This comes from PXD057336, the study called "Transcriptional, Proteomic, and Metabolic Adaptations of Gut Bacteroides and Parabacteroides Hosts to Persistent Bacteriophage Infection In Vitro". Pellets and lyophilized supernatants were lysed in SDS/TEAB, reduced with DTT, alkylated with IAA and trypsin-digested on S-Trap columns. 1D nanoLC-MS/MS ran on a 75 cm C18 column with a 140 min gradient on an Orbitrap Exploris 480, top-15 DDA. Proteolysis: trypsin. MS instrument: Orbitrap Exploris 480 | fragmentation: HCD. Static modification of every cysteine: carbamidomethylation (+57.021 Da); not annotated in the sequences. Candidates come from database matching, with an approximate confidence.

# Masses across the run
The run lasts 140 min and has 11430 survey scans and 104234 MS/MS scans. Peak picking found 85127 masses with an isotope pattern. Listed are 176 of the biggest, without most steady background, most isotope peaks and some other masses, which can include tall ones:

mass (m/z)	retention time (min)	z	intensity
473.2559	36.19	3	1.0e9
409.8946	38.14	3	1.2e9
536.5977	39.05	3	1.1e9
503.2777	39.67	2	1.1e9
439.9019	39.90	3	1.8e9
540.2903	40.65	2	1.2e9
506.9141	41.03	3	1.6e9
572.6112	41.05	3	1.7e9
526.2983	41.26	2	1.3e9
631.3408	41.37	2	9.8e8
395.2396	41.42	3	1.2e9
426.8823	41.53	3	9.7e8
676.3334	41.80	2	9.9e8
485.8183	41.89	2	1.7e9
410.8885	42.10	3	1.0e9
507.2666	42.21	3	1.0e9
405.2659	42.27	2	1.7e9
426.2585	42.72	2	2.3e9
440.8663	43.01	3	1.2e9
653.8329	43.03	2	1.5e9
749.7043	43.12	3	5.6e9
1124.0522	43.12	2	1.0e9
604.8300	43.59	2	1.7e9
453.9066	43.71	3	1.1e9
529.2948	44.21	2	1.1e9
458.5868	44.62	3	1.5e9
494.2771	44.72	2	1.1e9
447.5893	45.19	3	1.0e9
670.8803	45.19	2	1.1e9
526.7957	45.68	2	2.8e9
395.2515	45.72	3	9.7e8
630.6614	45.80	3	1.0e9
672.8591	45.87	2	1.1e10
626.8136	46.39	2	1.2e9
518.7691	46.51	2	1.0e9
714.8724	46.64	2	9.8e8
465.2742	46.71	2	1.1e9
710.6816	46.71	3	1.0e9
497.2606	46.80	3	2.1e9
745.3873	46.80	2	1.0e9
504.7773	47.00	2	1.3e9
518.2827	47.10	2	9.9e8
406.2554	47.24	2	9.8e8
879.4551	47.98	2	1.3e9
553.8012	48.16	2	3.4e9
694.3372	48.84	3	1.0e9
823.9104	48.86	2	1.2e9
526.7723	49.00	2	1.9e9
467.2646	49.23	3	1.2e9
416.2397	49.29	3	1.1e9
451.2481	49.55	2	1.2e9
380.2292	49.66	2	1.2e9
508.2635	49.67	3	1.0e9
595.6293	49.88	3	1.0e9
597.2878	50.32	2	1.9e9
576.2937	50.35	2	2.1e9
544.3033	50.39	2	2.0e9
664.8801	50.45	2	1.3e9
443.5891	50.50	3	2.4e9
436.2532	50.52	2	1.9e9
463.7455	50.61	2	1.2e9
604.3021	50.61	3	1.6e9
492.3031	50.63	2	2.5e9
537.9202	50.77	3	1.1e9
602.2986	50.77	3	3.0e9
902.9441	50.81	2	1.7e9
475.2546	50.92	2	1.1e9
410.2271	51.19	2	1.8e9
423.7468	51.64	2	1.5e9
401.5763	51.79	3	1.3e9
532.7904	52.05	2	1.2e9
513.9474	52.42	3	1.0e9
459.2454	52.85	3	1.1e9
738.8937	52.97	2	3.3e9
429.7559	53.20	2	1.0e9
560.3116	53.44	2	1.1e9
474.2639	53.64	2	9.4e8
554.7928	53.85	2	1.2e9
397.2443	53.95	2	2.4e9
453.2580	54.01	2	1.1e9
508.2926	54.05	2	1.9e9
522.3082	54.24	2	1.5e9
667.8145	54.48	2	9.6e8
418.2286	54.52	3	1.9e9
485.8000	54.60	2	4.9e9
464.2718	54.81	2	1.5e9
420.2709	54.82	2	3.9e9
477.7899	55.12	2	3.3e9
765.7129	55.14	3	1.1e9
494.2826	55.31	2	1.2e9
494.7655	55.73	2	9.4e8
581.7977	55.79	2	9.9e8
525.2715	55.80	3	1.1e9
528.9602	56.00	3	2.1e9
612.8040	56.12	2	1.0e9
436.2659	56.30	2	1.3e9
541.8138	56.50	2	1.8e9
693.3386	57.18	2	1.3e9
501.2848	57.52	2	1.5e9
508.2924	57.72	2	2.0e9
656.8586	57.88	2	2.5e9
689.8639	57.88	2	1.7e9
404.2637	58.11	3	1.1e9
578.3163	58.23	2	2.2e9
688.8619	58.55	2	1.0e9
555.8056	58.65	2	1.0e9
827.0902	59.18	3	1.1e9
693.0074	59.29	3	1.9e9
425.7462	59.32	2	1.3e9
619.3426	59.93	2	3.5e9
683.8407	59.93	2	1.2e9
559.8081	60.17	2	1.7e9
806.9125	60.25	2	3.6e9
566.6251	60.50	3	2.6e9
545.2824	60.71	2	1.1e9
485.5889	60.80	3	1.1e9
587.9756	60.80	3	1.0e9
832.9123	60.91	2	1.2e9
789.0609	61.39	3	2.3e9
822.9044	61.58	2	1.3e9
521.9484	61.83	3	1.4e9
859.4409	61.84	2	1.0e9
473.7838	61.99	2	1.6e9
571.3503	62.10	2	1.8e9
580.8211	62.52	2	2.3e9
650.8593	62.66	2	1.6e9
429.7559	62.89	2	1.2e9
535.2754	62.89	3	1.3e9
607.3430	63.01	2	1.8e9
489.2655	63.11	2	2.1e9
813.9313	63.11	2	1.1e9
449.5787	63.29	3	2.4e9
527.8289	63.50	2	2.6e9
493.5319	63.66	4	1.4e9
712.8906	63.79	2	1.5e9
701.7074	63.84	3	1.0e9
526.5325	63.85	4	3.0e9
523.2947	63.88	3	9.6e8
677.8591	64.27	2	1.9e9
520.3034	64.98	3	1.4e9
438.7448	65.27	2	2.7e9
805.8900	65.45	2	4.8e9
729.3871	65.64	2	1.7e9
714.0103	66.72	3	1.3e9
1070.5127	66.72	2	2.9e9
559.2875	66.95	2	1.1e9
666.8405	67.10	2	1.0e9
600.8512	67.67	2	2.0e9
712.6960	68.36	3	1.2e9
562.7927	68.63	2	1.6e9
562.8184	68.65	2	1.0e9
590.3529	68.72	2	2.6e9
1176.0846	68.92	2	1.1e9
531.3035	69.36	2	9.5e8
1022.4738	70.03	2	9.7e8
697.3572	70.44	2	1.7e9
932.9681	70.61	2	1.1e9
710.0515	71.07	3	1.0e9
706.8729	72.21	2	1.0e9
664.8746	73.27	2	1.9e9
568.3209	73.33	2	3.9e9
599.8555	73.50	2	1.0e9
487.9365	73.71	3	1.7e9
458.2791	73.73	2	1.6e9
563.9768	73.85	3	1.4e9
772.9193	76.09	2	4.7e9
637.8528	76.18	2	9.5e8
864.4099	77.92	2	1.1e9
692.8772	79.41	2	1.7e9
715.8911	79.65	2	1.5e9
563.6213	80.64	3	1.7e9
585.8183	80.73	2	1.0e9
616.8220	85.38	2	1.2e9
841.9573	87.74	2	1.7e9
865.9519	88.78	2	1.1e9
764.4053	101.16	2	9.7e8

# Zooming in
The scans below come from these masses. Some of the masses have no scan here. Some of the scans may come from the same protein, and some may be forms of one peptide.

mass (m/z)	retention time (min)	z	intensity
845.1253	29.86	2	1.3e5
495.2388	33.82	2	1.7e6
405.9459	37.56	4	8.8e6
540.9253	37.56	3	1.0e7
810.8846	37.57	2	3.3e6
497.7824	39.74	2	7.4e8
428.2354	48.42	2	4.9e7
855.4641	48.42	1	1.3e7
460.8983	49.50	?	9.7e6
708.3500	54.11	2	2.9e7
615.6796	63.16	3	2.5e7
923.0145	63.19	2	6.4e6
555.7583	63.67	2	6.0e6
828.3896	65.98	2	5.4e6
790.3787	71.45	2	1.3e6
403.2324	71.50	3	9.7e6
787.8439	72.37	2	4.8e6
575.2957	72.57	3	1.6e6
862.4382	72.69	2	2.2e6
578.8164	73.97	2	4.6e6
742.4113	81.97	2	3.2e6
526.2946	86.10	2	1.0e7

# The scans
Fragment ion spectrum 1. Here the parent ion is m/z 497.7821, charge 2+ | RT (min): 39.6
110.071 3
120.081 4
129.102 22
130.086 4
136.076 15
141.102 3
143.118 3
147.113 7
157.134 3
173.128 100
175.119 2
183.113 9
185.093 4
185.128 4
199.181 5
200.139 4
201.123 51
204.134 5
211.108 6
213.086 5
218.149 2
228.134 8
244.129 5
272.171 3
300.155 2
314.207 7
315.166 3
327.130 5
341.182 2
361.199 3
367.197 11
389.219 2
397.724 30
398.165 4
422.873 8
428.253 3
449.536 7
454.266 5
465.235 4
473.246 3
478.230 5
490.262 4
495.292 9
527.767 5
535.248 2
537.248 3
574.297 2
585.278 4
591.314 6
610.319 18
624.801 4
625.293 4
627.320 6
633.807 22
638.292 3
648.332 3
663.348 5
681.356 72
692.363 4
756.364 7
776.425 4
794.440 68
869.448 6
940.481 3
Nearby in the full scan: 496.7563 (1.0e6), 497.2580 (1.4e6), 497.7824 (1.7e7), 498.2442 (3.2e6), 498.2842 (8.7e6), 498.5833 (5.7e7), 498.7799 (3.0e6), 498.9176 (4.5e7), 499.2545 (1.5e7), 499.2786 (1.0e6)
Peaks accounted for: 147.11 -> y1, 681.36 -> y5, 341.18 -> y5²⁺, 794.44 -> y6, 397.72 -> y6²⁺, 201.12 -> b2, 314.21 -> b3, 591.31 -> b5, 129.10 -> y1-H2O, 130.09 -> y1-NH3, 663.35 -> y5-H2O, 776.43 -> y6-H2O, 183.11 -> b2-H2O, 173.13 -> a2, 535.25 -> internal YNKE, 136.08 -> imm. Y
Top candidate: VTLYNKEK
Confidence in the match: speculative, 25%
Alternative assignments: none of these - fair, 75%
From: Aldose 1-epimerase family protein (DWW10_12960, A0A412Y649, Bacteroides intestinalis), if the peptide is right

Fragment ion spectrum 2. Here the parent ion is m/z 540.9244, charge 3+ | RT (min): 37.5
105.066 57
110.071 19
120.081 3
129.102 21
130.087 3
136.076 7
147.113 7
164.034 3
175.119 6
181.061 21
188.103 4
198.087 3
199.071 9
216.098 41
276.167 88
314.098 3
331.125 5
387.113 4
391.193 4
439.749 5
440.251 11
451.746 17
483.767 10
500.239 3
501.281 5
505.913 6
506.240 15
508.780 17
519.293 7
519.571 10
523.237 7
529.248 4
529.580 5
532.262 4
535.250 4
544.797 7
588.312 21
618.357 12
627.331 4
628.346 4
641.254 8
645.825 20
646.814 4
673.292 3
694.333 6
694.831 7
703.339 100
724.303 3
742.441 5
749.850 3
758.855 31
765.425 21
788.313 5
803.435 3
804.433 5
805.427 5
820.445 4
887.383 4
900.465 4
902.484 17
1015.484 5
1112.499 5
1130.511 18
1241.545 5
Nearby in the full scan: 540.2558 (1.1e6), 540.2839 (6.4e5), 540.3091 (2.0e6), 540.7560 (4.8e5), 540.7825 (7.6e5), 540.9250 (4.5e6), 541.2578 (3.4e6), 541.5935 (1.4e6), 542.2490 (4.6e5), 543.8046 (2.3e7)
Peaks accounted for: 175.12 -> y1, 276.17 -> y2, 391.19 -> y3, 519.29 -> y4, 618.36 -> y5, 765.43 -> y6, 902.48 -> y7, 451.75 -> y7²⁺, 501.28 -> y8²⁺, 544.80 -> y9²⁺, 588.31 -> y10²⁺, 645.83 -> y11²⁺, 703.34 -> y12²⁺, 216.10 -> b2, 331.13 -> b3, 694.33 -> y12-H2O²⁺, 694.83 -> y12-NH3²⁺, 758.86 -> y13-NH3²⁺, 198.09 -> b2-H2O, 199.07 -> b2-NH3, 314.10 -> b3-NH3, 188.10 -> a2, 535.25 -> p-NH3³⁺, 110.07 -> imm. H, 120.08 -> imm. F
Top candidate: SQDDSSVHFVKDTR
Confidence in the match: firm, 99%
From: Uncharacterized protein (DWX27_16305, A0AAQ0RS18, Bacteroides intestinalis)

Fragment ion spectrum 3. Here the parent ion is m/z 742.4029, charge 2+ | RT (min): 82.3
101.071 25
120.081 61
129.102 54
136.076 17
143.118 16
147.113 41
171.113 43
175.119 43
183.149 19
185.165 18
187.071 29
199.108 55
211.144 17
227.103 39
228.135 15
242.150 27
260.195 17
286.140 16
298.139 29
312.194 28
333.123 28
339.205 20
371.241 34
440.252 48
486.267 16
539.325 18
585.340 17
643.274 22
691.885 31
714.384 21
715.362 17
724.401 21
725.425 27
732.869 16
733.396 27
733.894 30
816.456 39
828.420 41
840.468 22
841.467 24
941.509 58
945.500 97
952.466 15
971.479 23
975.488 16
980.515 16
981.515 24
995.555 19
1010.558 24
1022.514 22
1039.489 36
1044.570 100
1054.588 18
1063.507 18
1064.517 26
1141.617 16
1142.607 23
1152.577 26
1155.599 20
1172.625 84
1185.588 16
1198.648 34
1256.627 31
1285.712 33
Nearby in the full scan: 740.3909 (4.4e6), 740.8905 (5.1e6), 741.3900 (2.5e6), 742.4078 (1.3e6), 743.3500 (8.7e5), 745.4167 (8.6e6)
Peaks accounted for: 175.12 -> y1, 816.46 -> y8, 945.50 -> y9, 1044.57 -> y10, 1172.63 -> y11, 1285.71 -> y12, 691.89 -> y13²⁺, 199.11 -> b2, 312.19 -> b3, 440.25 -> b4, 1155.60 -> y11-NH3, 171.11 -> a2, 733.89 -> p-NH3²⁺, 339.21 -> internal PIQ, 101.07 -> imm. Q
Top candidate: TPIQVESDLLAAAR
Confidence in the match: good, 90%
From: ATPase (HMPREF2531_04534, A0A139KUM1, Bacteroides intestinalis)

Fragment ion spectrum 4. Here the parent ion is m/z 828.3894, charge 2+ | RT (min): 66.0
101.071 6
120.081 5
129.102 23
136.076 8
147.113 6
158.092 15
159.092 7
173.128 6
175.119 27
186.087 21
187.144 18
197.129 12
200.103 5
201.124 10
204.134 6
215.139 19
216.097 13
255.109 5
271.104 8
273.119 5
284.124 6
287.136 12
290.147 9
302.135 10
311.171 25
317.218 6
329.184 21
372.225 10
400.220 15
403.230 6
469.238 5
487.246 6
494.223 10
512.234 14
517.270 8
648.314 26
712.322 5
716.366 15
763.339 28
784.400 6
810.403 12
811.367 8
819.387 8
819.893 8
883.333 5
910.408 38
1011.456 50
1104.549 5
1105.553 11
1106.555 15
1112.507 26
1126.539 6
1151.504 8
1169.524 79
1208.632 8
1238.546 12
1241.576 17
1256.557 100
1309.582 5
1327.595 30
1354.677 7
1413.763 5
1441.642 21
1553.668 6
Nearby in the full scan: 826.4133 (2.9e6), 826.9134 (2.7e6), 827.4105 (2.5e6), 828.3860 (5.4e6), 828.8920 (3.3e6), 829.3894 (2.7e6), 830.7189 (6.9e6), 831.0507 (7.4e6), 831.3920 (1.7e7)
Peaks accounted for: 175.12 -> y1, 290.15 -> y2, 403.23 -> y3, 517.27 -> y4, 648.31 -> y5, 763.34 -> y6, 910.41 -> y7, 1011.46 -> y8, 1112.51 -> y9, 1169.52 -> y10, 1256.56 -> y11, 1327.60 -> y12, 1441.64 -> y13, 215.14 -> b2, 329.18 -> b3, 400.22 -> b4, 487.25 -> b5, 158.09 -> y1-NH3, 273.12 -> y2-NH3, 1238.55 -> y11-H2O, 1309.58 -> y12-H2O, 712.32 -> y13-H2O²⁺, 197.13 -> b2-H2O, 311.17 -> b3-H2O, 469.24 -> b5-H2O, 187.14 -> a2, 372.23 -> a4, 819.39 -> p-H2O²⁺, 186.09 -> internal NA, 216.10 -> internal TN, 287.14 -> internal TNA, 120.08 -> imm. F, 819.89 -> p-H2O²⁺ 13C
Top candidate: LTNASGTTFDMNIDR
Confidence in the match: firm, 99%
From: Uncharacterized protein (DWX27_16305, A0AAQ0RS18, Bacteroides intestinalis)

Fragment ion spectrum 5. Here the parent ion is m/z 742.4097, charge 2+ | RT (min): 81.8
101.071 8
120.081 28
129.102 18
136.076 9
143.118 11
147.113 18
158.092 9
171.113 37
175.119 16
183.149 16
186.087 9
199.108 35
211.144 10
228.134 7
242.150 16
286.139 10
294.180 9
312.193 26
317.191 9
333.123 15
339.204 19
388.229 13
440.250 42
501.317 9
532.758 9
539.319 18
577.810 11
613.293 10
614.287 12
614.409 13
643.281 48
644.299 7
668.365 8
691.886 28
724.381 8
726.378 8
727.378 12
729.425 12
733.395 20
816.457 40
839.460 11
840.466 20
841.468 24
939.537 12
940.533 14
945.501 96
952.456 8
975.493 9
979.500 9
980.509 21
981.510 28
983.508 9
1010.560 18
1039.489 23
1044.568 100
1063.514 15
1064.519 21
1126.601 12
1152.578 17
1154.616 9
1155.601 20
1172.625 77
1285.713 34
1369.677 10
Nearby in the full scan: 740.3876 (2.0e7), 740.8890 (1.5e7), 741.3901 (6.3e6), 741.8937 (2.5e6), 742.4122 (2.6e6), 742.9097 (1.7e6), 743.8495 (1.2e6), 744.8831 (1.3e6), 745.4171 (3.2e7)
The same precursor as scan 3 and at about the same time. Recurring here: scan 3's b4, y1, y8, y9, y10, y11, y12 and y13²⁺.
Peaks accounted for: 175.12 -> y1, 317.19 -> y3, 388.23 -> y4, 501.32 -> y5, 729.43 -> y7, 816.46 -> y8, 945.50 -> y9, 1044.57 -> y10, 1172.63 -> y11, 1285.71 -> y12, 691.89 -> y13²⁺, 199.11 -> b2, 312.19 -> b3, 440.25 -> b4, 539.32 -> b5, 668.37 -> b6, 983.51 -> b9, 158.09 -> y1-NH3, 1154.62 -> y11-H2O, 1155.60 -> y11-NH3, 577.81 -> y11-H2O²⁺, 294.18 -> b3-H2O, 171.11 -> a2, 183.15 -> internal PI-CO, 211.14 -> internal PI, 228.13 -> internal QV, 242.15 -> internal IQ, 339.20 -> internal PIQ, 101.07 -> imm. Q
Top candidate: TPIQVESDLLAAAR
Confidence in the match: firm, 99%
From: ATPase (HMPREF2531_04534, A0A139KUM1, Bacteroides intestinalis)
Likely also present: NAM(+15.99)LSNM(+15.99)ACSLIK, charge 2, m/z 742.85; its peaks: 147.11 -> y1, 186.09 -> b2, 333.12 -> b3, 952.46 -> y8, 1039.49 -> y9, 1152.58 -> y10

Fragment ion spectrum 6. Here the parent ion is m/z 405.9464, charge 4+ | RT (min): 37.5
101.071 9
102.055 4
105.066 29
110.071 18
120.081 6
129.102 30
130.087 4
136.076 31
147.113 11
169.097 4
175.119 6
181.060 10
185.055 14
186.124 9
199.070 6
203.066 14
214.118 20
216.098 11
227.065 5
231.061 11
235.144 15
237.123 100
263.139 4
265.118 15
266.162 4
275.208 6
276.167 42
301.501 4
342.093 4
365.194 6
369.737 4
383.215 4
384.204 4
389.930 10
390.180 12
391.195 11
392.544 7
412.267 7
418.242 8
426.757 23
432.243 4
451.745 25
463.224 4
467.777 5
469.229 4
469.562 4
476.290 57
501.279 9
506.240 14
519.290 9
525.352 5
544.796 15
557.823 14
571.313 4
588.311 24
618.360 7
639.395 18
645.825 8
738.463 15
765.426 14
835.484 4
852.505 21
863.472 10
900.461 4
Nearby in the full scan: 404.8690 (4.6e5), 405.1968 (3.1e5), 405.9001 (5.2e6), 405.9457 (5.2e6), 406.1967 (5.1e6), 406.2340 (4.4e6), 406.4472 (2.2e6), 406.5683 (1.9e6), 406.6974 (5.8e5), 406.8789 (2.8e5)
The same neutral mass as scan 2, in a different charge state and at about the same time. Shared peaks include scan 2's y4, y5, y6, y7²⁺, y8²⁺, y9²⁺, y10²⁺ and y11²⁺.
Peaks accounted for: 175.12 -> y1, 276.17 -> y2, 391.20 -> y3, 519.29 -> y4, 618.36 -> y5, 765.43 -> y6, 383.22 -> y6²⁺, 451.75 -> y7²⁺, 301.50 -> y7³⁺, 501.28 -> y8²⁺, 544.80 -> y9²⁺, 588.31 -> y10²⁺, 392.54 -> y10³⁺, 645.83 -> y11²⁺, 469.23 -> y12³⁺, 216.10 -> b2, 199.07 -> b2-NH3, 384.20 -> internal VHF, 101.07 -> imm. Q, 110.07 -> imm. H, 120.08 -> imm. F, 469.56 -> y12³⁺ 13C
Top candidate: SQDDSSVHFVKDTR
Confidence in the match: firm, 99%
From: Uncharacterized protein (DWX27_16305, A0AAQ0RS18, Bacteroides intestinalis)
Likely also present: TYVNVNIHKK, charge 3, m/z 405.90; its peaks: 147.11 -> y1, 265.12 -> b2, 275.21 -> y2, 412.27 -> y3, 525.35 -> y4, 639.40 -> y5, 738.46 -> y6, 852.51 -> y7

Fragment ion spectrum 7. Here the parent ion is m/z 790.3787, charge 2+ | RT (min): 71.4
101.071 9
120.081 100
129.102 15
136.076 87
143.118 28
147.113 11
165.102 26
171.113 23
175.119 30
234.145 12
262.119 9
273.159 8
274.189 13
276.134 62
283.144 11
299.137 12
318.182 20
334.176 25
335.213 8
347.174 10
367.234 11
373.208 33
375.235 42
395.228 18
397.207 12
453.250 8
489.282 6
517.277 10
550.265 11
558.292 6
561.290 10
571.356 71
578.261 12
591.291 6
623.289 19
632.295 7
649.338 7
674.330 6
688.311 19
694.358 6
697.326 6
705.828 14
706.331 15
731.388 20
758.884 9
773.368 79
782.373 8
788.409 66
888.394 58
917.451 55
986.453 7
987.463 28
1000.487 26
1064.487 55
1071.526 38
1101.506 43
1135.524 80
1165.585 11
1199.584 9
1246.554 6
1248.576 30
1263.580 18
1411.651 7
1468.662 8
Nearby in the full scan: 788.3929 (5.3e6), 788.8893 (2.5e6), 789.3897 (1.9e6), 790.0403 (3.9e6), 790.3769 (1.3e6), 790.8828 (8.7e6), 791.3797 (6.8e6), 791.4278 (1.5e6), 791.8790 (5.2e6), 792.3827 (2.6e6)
Peaks accounted for: no assignments
Top candidate: unidentified
Some peaks fit a peptide that may have been co-isolated: GIFQAM(+15.99)EGCPVTVR, charge 2, m/z 790.88; its peaks: 171.11 -> b2, 175.12 -> y1, 274.19 -> y2, 318.18 -> b3, 375.24 -> y3, 517.28 -> b5, 571.36 -> y5, 731.39 -> y6, 788.41 -> y7, 917.45 -> y8, 1064.49 -> y9, 1135.52 -> y10, 1263.58 -> y11

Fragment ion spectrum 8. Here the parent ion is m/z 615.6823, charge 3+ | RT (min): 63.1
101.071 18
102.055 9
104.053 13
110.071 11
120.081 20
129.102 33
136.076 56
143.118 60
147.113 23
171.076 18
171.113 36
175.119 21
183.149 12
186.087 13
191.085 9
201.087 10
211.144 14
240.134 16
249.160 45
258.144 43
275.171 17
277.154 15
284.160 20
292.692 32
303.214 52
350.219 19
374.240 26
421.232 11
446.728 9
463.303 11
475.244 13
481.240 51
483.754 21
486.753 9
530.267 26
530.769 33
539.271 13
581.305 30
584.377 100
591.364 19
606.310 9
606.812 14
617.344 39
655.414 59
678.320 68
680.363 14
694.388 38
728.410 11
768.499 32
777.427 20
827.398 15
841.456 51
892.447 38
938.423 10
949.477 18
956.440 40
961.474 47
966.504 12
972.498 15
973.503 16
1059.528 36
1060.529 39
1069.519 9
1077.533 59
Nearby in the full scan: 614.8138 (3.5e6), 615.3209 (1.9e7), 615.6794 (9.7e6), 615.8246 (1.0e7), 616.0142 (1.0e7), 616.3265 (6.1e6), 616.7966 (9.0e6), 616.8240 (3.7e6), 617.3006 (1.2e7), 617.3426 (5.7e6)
Peaks accounted for: 147.11 -> y1, 275.17 -> y2, 374.24 -> y3, 584.38 -> y5, 292.69 -> y5²⁺, 655.41 -> y6, 768.50 -> y7, 350.22 -> b3, 463.30 -> b4, 591.36 -> b5, 777.43 -> b7, 892.45 -> b8, 446.73 -> b8²⁺, 949.48 -> b9, 475.24 -> b9²⁺, 1077.53 -> b10, 539.27 -> b10²⁺, 129.10 -> y1-H2O, 258.14 -> y2-NH3, 1059.53 -> b10-H2O, 530.27 -> b10-H2O²⁺, 841.46 -> b16-NH3²⁺, 101.07 -> imm. Q, 102.06 -> imm. E, 110.07 -> imm. H, 530.77 -> b10-H2O²⁺ 13C, 1060.53 -> b10-H2O 13C
Top candidate: VIHIQGEDGQLAPIVQK
Confidence in the match: firm, 99%
From: Uncharacterized protein (DWX27_16305, A0AAQ0RS18, Bacteroides intestinalis)

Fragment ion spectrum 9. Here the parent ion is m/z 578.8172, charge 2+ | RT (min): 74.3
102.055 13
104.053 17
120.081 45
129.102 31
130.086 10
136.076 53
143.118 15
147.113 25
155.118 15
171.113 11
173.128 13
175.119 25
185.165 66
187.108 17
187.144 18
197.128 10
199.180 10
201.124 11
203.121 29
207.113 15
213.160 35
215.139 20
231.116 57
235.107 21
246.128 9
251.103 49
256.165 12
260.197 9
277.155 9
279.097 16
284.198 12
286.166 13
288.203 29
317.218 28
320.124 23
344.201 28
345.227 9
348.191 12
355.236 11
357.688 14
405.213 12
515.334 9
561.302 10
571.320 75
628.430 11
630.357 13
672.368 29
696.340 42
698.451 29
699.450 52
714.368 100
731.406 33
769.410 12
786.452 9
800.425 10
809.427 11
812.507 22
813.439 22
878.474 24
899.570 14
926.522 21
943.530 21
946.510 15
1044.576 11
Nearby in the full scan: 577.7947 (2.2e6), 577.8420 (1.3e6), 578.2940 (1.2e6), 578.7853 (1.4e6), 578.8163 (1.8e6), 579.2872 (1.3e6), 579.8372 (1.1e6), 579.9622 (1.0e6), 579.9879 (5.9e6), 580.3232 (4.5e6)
Peaks accounted for: 175.12 -> y1, 714.37 -> y6, 357.69 -> y6²⁺, 813.44 -> y7, 926.52 -> y8, 231.12 -> b2, 344.20 -> b3, 203.12 -> a2, 104.05 -> imm. M
Top candidate: VMIVPAWQGR
Confidence in the match: good, 90%
From: Uncharacterized protein (DWX27_16305, A0AAQ0RS18, Bacteroides intestinalis)

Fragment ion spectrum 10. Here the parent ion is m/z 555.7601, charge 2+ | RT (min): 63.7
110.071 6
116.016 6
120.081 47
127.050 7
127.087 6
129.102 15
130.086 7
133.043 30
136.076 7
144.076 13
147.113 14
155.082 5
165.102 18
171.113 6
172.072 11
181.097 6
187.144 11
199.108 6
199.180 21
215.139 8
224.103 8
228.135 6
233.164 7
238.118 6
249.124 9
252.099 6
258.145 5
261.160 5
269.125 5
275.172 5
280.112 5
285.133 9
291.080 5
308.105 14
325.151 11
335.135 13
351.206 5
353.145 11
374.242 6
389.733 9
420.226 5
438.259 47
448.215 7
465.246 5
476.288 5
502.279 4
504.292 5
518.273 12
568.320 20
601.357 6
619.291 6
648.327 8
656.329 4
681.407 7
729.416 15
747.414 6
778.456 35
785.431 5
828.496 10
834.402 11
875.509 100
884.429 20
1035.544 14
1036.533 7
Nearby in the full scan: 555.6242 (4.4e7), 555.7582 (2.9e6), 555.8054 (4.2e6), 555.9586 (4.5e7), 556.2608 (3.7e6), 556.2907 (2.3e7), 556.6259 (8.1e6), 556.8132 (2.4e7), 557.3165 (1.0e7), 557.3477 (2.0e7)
Peaks accounted for: 147.11 -> y1, 648.33 -> y6, 834.40 -> y7, 129.10 -> y1-H2O, 130.09 -> y1-NH3, 258.15 -> y2-H2O, 249.12 -> a2, 120.08 -> imm. F
Top candidate: FEWTVDGEK
Confidence in the match: good, 90%
From: Bacteroidetes PKD-like domain-containing protein (BILFYP9_03480, A0A6N2WIF3, Bacteroides intestinalis)
Likely also present: NGPTLFCPPIGHVQK, charge 3, m/z 555.62; its peaks: 172.07 -> b2, 269.13 -> b3, 275.17 -> y2, 374.24 -> y3, 568.32 -> y5, 681.41 -> y6, 778.46 -> y7, 875.51 -> y8, 1035.54 -> y9

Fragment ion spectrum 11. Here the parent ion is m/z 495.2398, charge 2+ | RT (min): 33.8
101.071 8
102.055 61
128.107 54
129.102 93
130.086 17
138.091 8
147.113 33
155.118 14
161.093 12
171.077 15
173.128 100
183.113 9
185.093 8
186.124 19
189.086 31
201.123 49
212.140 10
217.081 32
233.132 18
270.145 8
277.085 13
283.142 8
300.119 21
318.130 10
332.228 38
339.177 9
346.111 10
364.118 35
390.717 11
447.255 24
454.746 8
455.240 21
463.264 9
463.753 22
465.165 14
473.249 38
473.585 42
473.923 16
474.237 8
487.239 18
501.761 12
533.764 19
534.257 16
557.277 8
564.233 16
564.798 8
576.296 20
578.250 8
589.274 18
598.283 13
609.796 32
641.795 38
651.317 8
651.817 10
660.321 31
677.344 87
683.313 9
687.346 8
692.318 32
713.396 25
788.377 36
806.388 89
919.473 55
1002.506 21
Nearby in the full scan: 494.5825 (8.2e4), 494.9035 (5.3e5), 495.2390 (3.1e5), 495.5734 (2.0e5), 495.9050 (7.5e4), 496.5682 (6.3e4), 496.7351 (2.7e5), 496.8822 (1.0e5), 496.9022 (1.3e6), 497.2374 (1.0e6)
Peaks accounted for: no assignments
Top candidate: unassigned
Some peaks fit a peptide that may have been co-isolated: VTSEM(+15.99)IETEDGKK, charge 3, m/z 494.90; its peaks: 147.11 -> y1, 201.12 -> b2, 332.23 -> y3, 447.26 -> y4, 564.23 -> b5, 576.30 -> y5, 677.34 -> y6, 806.39 -> y7, 919.47 -> y8

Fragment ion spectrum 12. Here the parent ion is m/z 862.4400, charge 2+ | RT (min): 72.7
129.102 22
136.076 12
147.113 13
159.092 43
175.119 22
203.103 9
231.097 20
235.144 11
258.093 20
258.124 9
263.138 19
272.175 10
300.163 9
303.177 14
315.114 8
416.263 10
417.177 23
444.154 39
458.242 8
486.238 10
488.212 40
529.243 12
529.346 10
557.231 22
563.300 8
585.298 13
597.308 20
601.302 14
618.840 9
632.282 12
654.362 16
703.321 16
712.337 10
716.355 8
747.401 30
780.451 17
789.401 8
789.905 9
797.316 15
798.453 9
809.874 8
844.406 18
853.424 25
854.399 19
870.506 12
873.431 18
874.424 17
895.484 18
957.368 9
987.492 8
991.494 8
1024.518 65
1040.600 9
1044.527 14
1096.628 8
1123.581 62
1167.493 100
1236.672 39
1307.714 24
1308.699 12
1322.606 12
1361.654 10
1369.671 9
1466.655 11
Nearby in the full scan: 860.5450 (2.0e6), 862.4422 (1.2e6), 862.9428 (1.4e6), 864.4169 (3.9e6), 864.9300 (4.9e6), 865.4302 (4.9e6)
Peaks accounted for: 175.12 -> y1, 303.18 -> y2, 416.26 -> y3, 529.35 -> y4, 780.45 -> y6, 895.48 -> y7, 1024.52 -> y8, 1123.58 -> y9, 1236.67 -> y10, 618.84 -> y10²⁺, 1307.71 -> y11, 654.36 -> y11²⁺, 747.40 -> y12²⁺, 231.10 -> b2, 417.18 -> b3, 488.21 -> b4, 601.30 -> b5, 203.10 -> a2, 853.42 -> p-H2O²⁺, 258.12 -> internal WA, 159.09 -> imm. W
Top candidate: TEWALVEDNHLIQR
Confidence in the match: firm, 99%
From: ATPase (HMPREF2531_04534, A0A139KUM1, Bacteroides intestinalis)

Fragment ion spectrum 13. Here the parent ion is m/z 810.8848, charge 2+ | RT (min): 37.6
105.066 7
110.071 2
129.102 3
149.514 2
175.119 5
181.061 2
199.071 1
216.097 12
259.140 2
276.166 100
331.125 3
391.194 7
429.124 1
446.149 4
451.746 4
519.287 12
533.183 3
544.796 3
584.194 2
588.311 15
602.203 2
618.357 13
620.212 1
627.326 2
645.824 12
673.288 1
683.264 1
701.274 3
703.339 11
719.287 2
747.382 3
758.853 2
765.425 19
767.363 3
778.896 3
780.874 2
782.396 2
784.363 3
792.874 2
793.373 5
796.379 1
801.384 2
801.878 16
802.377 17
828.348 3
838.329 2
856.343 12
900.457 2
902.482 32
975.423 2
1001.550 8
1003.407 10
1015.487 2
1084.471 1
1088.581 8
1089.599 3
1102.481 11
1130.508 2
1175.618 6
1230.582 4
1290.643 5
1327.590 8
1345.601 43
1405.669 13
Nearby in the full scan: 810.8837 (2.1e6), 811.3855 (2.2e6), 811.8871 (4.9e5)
The same neutral mass as scan 6, in a different charge state and at about the same time. Recurring here: that scan's y3, y4, y5, y6, y7²⁺, y9²⁺, y10²⁺ and y11²⁺.
Peaks accounted for: 175.12 -> y1, 276.17 -> y2, 391.19 -> y3, 519.29 -> y4, 618.36 -> y5, 765.43 -> y6, 902.48 -> y7, 451.75 -> y7²⁺, 1001.55 -> y8, 1088.58 -> y9, 544.80 -> y9²⁺, 1175.62 -> y10, 588.31 -> y10²⁺, 1290.64 -> y11, 645.82 -> y11²⁺, 1405.67 -> y12, 703.34 -> y12²⁺, 767.36 -> y13²⁺, 216.10 -> b2, 331.13 -> b3, 446.15 -> b4, 533.18 -> b5, 620.21 -> b6, 719.29 -> b7, 856.34 -> b8, 1003.41 -> b9, 1102.48 -> b10, 1230.58 -> b11, 1345.60 -> b12, 259.14 -> y2-NH3, 758.85 -> y13-NH3²⁺, 199.07 -> b2-NH3, 429.12 -> b4-NH3, 602.20 -> b6-H2O, 701.27 -> b7-H2O, 838.33 -> b8-H2O, 1084.47 -> b10-H2O, 1327.59 -> b12-H2O, 828.35 -> a8, 801.88 -> p-H2O²⁺, 802.38 -> p-NH3²⁺, 110.07 -> imm. H
Top candidate: SQDDSSVHFVKDTR
Confidence in the match: firm, 99%
From: Uncharacterized protein (DWX27_16305, A0AAQ0RS18, Bacteroides intestinalis)

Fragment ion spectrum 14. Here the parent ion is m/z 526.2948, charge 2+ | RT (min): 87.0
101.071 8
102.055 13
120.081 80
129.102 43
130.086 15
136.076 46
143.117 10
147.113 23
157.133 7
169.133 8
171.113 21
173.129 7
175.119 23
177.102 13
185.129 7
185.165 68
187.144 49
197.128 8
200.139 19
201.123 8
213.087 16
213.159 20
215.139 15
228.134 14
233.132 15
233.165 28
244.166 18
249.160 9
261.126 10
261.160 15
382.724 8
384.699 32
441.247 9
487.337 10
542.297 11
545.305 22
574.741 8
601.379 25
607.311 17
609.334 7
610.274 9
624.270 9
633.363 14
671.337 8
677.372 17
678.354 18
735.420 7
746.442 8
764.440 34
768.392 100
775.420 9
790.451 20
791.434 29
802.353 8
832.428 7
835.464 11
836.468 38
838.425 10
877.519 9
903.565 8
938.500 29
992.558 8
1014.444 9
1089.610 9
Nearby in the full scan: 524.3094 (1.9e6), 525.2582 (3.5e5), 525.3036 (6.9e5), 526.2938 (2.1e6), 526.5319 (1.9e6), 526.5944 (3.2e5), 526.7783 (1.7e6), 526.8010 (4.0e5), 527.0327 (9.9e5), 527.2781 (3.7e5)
Peaks accounted for: 147.11 -> y1, 441.25 -> y3, 542.30 -> y4, 671.34 -> y5, 768.39 -> y6, 384.70 -> y6²⁺, 938.50 -> y8, 171.11 -> b2, 129.10 -> y1-H2O, 130.09 -> y1-NH3, 143.12 -> a2, 102.06 -> imm. E, 120.08 -> imm. F
Top candidate: LGLPETFFK
Confidence in the match: firm, 99%
From: ATPase (HMPREF2531_04534, A0A139KUM1, Bacteroides intestinalis)
Likely also present: VINLDKDSEPDIYNAIKR, charge 4, m/z 526.53; its peaks: 175.12 -> y1, 213.16 -> b2, 487.34 -> y4, 601.38 -> y5, 764.44 -> y6, 877.52 -> y7, 1089.61 -> y9

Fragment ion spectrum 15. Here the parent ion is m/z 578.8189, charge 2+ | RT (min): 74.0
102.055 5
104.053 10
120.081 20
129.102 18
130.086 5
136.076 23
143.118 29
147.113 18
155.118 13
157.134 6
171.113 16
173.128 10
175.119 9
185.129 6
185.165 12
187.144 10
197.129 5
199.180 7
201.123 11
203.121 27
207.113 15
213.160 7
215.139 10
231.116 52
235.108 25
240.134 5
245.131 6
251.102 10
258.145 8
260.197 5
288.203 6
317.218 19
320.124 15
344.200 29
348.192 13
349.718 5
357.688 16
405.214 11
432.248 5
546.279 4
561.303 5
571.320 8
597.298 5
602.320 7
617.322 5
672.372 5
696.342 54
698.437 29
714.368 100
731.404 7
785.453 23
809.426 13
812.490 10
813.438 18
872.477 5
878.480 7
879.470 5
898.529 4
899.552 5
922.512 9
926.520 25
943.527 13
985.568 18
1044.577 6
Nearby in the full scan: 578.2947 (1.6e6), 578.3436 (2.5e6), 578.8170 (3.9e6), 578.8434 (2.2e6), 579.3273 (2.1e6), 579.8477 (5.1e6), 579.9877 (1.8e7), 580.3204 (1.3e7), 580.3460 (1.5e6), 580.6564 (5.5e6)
The same precursor as scan 9 and at about the same time. Shared peaks include that scan's b2, b3, y1, y6, y6²⁺, y7 and y8.
Peaks accounted for: 175.12 -> y1, 546.28 -> y4, 714.37 -> y6, 357.69 -> y6²⁺, 813.44 -> y7, 926.52 -> y8, 231.12 -> b2, 344.20 -> b3, 203.12 -> a2, 104.05 -> imm. M
Top candidate: VMIVPAWQGR
Confidence in the match: firm, 99%
From: Uncharacterized protein (DWX27_16305, A0AAQ0RS18, Bacteroides intestinalis)

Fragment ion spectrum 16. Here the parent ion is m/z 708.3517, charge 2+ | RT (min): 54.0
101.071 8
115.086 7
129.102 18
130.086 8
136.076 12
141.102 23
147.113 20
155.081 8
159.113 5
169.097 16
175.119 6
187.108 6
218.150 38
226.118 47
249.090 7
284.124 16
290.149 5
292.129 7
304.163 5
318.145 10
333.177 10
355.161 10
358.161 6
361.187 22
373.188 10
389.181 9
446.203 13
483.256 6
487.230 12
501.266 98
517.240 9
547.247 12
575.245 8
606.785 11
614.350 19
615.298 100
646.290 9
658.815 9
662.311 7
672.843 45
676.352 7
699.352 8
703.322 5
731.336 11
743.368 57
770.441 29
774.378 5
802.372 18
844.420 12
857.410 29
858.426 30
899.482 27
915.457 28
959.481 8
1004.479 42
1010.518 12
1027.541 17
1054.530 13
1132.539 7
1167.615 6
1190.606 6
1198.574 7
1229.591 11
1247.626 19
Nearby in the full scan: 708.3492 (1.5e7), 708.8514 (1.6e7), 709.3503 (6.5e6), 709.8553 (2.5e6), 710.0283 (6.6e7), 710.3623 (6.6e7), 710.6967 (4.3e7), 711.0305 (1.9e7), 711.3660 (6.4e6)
Peaks accounted for: 175.12 -> y1, 304.16 -> y2, 547.25 -> y5, 743.37 -> y7, 857.41 -> y8, 1004.48 -> y9, 1132.54 -> y10, 1229.59 -> y11, 615.30 -> y11²⁺, 658.82 -> y12²⁺, 187.11 -> b2, 606.79 -> y11-NH3²⁺, 169.10 -> b2-H2O, 159.11 -> a2, 373.19 -> internal PQF, 487.23 -> internal PQFN, 101.07 -> imm. Q
Top candidate: VSPQFNPVGGEER
Confidence in the match: firm, 99%
From: Uncharacterized protein (DWX27_16305, A0AAQ0RS18, Bacteroides intestinalis)

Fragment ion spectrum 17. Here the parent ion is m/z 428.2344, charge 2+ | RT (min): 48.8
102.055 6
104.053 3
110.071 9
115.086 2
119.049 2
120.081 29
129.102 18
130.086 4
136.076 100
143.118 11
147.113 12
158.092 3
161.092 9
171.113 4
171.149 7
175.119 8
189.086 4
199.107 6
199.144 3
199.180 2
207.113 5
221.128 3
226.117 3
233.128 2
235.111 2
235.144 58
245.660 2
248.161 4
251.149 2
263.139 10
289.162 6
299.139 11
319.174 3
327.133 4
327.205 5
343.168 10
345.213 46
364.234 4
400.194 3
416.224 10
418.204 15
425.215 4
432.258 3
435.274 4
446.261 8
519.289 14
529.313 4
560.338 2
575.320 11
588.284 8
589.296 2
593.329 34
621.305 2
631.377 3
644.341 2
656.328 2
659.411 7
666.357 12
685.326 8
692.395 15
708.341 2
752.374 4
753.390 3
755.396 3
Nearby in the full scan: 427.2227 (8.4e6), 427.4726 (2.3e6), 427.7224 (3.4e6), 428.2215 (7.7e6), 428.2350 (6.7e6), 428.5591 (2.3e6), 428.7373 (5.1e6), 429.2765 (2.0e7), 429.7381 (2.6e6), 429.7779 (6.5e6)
Peaks accounted for: 147.11 -> y1, 248.16 -> y2, 345.21 -> y3, 446.26 -> y4, 593.33 -> y5, 692.40 -> y6, 263.14 -> b2, 129.10 -> y1-H2O, 130.09 -> y1-NH3, 327.21 -> y3-H2O, 575.32 -> y5-H2O, 235.14 -> a2, 171.11 -> internal TP-CO, 199.11 -> internal TP, 120.08 -> imm. F, 136.08 -> imm. Y
Top candidate: YVFTPTK
Confidence in the match: firm, 99%
From: Bacteroidetes PKD-like domain-containing protein (BILFYP9_03480, A0A6N2WIF3, Bacteroides intestinalis)
Likely also present: LLHAMEGIENR, charge 3, m/z 428.22; its peaks: 175.12 -> y1, 289.16 -> y2, 364.23 -> b3, 418.20 -> y3, 435.27 -> b4, 752.37 -> b7

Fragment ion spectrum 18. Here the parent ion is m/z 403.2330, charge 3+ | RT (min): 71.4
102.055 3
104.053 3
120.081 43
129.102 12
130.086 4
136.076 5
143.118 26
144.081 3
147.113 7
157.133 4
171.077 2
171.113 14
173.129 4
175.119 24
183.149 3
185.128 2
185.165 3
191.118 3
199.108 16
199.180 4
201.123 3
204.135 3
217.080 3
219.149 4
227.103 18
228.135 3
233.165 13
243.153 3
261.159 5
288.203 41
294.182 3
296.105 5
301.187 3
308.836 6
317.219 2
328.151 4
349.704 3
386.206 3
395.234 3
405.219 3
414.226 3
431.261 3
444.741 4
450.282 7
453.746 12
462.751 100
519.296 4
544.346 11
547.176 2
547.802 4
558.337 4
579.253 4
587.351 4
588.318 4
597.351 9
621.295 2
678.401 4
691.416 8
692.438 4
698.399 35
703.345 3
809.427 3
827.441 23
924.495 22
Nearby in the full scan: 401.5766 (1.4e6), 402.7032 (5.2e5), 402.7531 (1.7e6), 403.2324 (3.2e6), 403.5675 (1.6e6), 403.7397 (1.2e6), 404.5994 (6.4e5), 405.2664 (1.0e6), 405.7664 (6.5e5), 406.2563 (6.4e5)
Against scan 14, this peptide measures about 156.10 Da heavier. Shared peaks include scan 14's b2. Moved by the same mass, divided by the ion's charge: scan 14's y3 to 597.35 (y4 here), y4 to 698.40 (y5 here), y5 to 827.44 (y6 here), y6 to 924.50 (y7 here), y6²⁺ to 462.75 (y7²⁺ here).
Peaks accounted for: 175.12 -> y1, 450.28 -> y3, 597.35 -> y4, 698.40 -> y5, 349.70 -> y5²⁺, 827.44 -> y6, 414.23 -> y6²⁺, 924.50 -> y7, 462.75 -> y7²⁺, 308.84 -> y7³⁺, 519.30 -> y8²⁺, 547.80 -> y9²⁺, 171.11 -> b2, 809.43 -> y6-H2O, 405.22 -> y6-H2O²⁺, 453.75 -> y7-H2O²⁺, 143.12 -> a2, 199.11 -> internal PE-CO, 227.10 -> internal PE, 328.15 -> internal PET, 102.06 -> imm. E, 120.08 -> imm. F
Top candidate: LGLPETFFKR
Confidence in the match: firm, 99%
From: ATPase (HMPREF2531_04534, A0A139KUM1, Bacteroides intestinalis)

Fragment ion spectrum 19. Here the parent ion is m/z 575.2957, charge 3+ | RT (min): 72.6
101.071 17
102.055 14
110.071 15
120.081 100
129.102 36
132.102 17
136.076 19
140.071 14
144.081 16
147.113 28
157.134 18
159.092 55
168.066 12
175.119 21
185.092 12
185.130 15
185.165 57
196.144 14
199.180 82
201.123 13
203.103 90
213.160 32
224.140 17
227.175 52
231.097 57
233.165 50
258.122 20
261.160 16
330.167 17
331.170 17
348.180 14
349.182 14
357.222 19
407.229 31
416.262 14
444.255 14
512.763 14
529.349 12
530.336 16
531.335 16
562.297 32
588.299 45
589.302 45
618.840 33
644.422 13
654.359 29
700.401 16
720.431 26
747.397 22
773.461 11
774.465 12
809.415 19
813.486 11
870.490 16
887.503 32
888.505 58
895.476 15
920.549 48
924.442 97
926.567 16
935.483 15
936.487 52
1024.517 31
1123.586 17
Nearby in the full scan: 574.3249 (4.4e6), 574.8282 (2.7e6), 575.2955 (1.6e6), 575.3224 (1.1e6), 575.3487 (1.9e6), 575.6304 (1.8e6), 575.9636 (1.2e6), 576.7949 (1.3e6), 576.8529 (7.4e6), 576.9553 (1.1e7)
Same neutral mass as scan 12, at another charge and at about the same time. The peaks in common include that scan's y3, y4, y7, y8, y9, y10²⁺, y11²⁺ and y12²⁺.
Peaks accounted for: 175.12 -> y1, 416.26 -> y3, 529.35 -> y4, 895.48 -> y7, 1024.52 -> y8, 512.76 -> y8²⁺, 1123.59 -> y9, 562.30 -> y9²⁺, 618.84 -> y10²⁺, 654.36 -> y11²⁺, 747.40 -> y12²⁺, 231.10 -> b2, 203.10 -> a2, 101.07 -> imm. Q, 102.06 -> imm. E, 110.07 -> imm. H, 159.09 -> imm. W
Top candidate: TEWALVEDNHLIQR
Confidence in the match: firm, 99%
From: ATPase (HMPREF2531_04534, A0A139KUM1, Bacteroides intestinalis)

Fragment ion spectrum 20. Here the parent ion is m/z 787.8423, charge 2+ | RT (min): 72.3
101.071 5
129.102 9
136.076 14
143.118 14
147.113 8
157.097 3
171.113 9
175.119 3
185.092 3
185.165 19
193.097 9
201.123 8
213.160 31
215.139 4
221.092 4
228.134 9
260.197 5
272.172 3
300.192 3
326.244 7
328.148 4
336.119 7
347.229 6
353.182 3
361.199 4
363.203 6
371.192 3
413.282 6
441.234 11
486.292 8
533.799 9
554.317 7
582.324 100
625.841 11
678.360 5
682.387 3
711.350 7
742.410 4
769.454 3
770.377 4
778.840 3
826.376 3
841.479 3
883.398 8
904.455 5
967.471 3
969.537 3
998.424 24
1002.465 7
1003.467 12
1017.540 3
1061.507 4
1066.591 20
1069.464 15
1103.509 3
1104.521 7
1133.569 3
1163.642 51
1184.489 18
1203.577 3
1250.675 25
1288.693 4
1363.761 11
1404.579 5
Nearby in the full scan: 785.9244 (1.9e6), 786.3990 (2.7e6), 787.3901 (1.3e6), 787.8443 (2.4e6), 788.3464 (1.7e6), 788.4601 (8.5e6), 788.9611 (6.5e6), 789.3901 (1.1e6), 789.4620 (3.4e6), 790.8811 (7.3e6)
Peaks accounted for: 147.11 -> y1, 260.20 -> y2, 347.23 -> y3, 711.35 -> y6, 826.38 -> y7, 883.40 -> y8, 998.42 -> y9, 1069.46 -> y10, 1184.49 -> y11, 1404.58 -> y13, 171.11 -> b2, 228.13 -> b3, 129.10 -> y1-H2O, 143.12 -> a2, 778.84 -> p-H2O²⁺, 336.12 -> internal GYD, 136.08 -> imm. Y
Top candidate: GLGYDAN(+0.98)GDGCFSIK
Confidence in the match: firm, 99%
From: Bacteroidetes PKD-like domain-containing protein (BILFYP9_03480, A0A6N2WIF3, Bacteroides intestinalis)

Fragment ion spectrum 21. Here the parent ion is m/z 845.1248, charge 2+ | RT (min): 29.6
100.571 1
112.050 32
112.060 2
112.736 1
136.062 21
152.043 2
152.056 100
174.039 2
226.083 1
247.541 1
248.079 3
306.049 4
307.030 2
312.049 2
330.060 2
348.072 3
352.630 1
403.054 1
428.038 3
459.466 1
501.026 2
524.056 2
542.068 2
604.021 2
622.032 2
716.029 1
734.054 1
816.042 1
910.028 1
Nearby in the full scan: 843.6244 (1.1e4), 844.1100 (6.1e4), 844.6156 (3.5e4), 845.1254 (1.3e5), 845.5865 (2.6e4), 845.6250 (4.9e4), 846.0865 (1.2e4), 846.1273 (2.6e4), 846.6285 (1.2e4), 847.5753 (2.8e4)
Peaks accounted for: no assignments
Top candidate: no confident match

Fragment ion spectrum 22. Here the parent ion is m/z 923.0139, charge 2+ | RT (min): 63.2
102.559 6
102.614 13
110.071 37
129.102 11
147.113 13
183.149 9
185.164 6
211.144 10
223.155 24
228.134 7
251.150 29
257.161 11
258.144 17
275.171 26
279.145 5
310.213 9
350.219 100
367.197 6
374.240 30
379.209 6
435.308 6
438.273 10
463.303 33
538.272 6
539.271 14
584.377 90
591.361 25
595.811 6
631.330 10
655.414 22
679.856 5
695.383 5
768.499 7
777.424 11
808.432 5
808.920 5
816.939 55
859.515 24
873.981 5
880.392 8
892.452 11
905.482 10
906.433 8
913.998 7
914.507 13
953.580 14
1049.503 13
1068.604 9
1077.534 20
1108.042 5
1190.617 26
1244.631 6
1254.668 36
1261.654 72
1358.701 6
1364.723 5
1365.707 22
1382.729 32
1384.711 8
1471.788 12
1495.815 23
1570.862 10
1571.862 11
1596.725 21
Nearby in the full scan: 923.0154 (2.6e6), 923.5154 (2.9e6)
Same neutral mass as scan 8, in a different charge state and at about the same time. Recurring here: scan 8's b10, b10²⁺, y1, y2, y3, y5, y6 and y7.
Peaks accounted for: 147.11 -> y1, 275.17 -> y2, 374.24 -> y3, 584.38 -> y5, 655.41 -> y6, 768.50 -> y7, 953.58 -> y9, 1068.60 -> y10, 1254.67 -> y12, 1382.73 -> y13, 1495.82 -> y14, 816.94 -> y15²⁺, 350.22 -> b3, 463.30 -> b4, 591.36 -> b5, 777.42 -> b7, 892.45 -> b8, 1077.53 -> b10, 539.27 -> b10²⁺, 1190.62 -> b11, 595.81 -> b11²⁺, 1261.65 -> b12, 631.33 -> b12²⁺, 1358.70 -> b13, 679.86 -> b13²⁺, 1471.79 -> b14, 1570.86 -> b15, 129.10 -> y1-H2O, 257.16 -> y2-H2O, 258.14 -> y2-NH3, 1364.72 -> y13-H2O, 1365.71 -> y13-NH3, 808.43 -> y15-NH3²⁺, 1244.63 -> b12-NH3, 185.16 -> a2, 435.31 -> a4, 914.51 -> p-NH3²⁺, 183.15 -> internal PI-CO, 211.14 -> internal PI, 223.16 -> internal IH-CO, 228.13 -> internal VQ, 251.15 -> internal IH, 310.21 -> internal PIV, 379.21 -> internal HIQ, 438.27 -> internal PIVQ, 110.07 -> imm. H, 1571.86 -> b15 13C
Top candidate: VIHIQGEDGQLAPIVQK
Confidence in the match: firm, 99%
From: Uncharacterized protein (DWX27_16305, A0AAQ0RS18, Bacteroides intestinalis)

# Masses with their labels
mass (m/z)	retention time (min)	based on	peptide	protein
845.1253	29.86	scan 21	unassigned	-
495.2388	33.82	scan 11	unassigned	-
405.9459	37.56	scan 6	SQDDSSVHFVKDTR	Uncharacterized protein (A0AAQ0RS18)
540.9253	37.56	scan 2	SQDDSSVHFVKDTR	Uncharacterized protein (A0AAQ0RS18)
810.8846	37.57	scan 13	SQDDSSVHFVKDTR	Uncharacterized protein (A0AAQ0RS18)
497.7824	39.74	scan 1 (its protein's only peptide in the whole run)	VTLYNKEK (only a guess)	Aldose 1-epimerase family protein (A0A412Y649), if the peptide is right (rests on one peptide)
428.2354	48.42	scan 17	YVFTPTK	Bacteroidetes PKD-like domain-containing protein (A0A6N2WIF3)
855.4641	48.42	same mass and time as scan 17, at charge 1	YVFTPTK	Bacteroidetes PKD-like domain-containing protein (A0A6N2WIF3)
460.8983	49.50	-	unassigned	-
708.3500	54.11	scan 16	VSPQFNPVGGEER	Uncharacterized protein (A0AAQ0RS18)
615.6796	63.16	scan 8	VIHIQGEDGQLAPIVQK	Uncharacterized protein (A0AAQ0RS18)
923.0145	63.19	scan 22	VIHIQGEDGQLAPIVQK	Uncharacterized protein (A0AAQ0RS18)
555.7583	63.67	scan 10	FEWTVDGEK	Bacteroidetes PKD-like domain-containing protein (A0A6N2WIF3)
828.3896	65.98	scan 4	LTNASGTTFDMNIDR	Uncharacterized protein (A0AAQ0RS18)
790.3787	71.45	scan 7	unassigned	-
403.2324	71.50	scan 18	LGLPETFFKR	ATPase (A0A139KUM1)
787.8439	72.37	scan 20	GLGYDAN(+0.98)GDGCFSIK	Bacteroidetes PKD-like domain-containing protein (A0A6N2WIF3)
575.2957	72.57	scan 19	TEWALVEDNHLIQR	ATPase (A0A139KUM1)
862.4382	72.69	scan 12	TEWALVEDNHLIQR	ATPase (A0A139KUM1)
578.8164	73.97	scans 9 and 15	VMIVPAWQGR	Uncharacterized protein (A0AAQ0RS18)
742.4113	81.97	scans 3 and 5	TPIQVESDLLAAAR	ATPase (A0A139KUM1)
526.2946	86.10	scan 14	LGLPETFFK	ATPase (A0A139KUM1)

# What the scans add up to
- Scans 2, 4, 6, 8, 9, 13, 15, 16 and 22: 5 peptides of Uncharacterized protein (DWX27_16305, A0AAQ0RS18, Bacteroides intestinalis). These scans cover residues 59-68, 95-107, 147-175 and 377-393 of its 407 residues.
- Scans 3, 5, 12, 14, 18 and 19: 4 peptides of ATPase (HMPREF2531_04534, A0A139KUM1, Bacteroides intestinalis). These scans cover residues 12-25, 47-56 and 87-100 of its 282 residues.
- Scans 10, 17 and 20: 3 peptides of Bacteroidetes PKD-like domain-containing protein (BILFYP9_03480, A0A6N2WIF3, Bacteroides intestinalis). These scans cover residues 65-73, 80-86 and 204-218 of its 327 residues.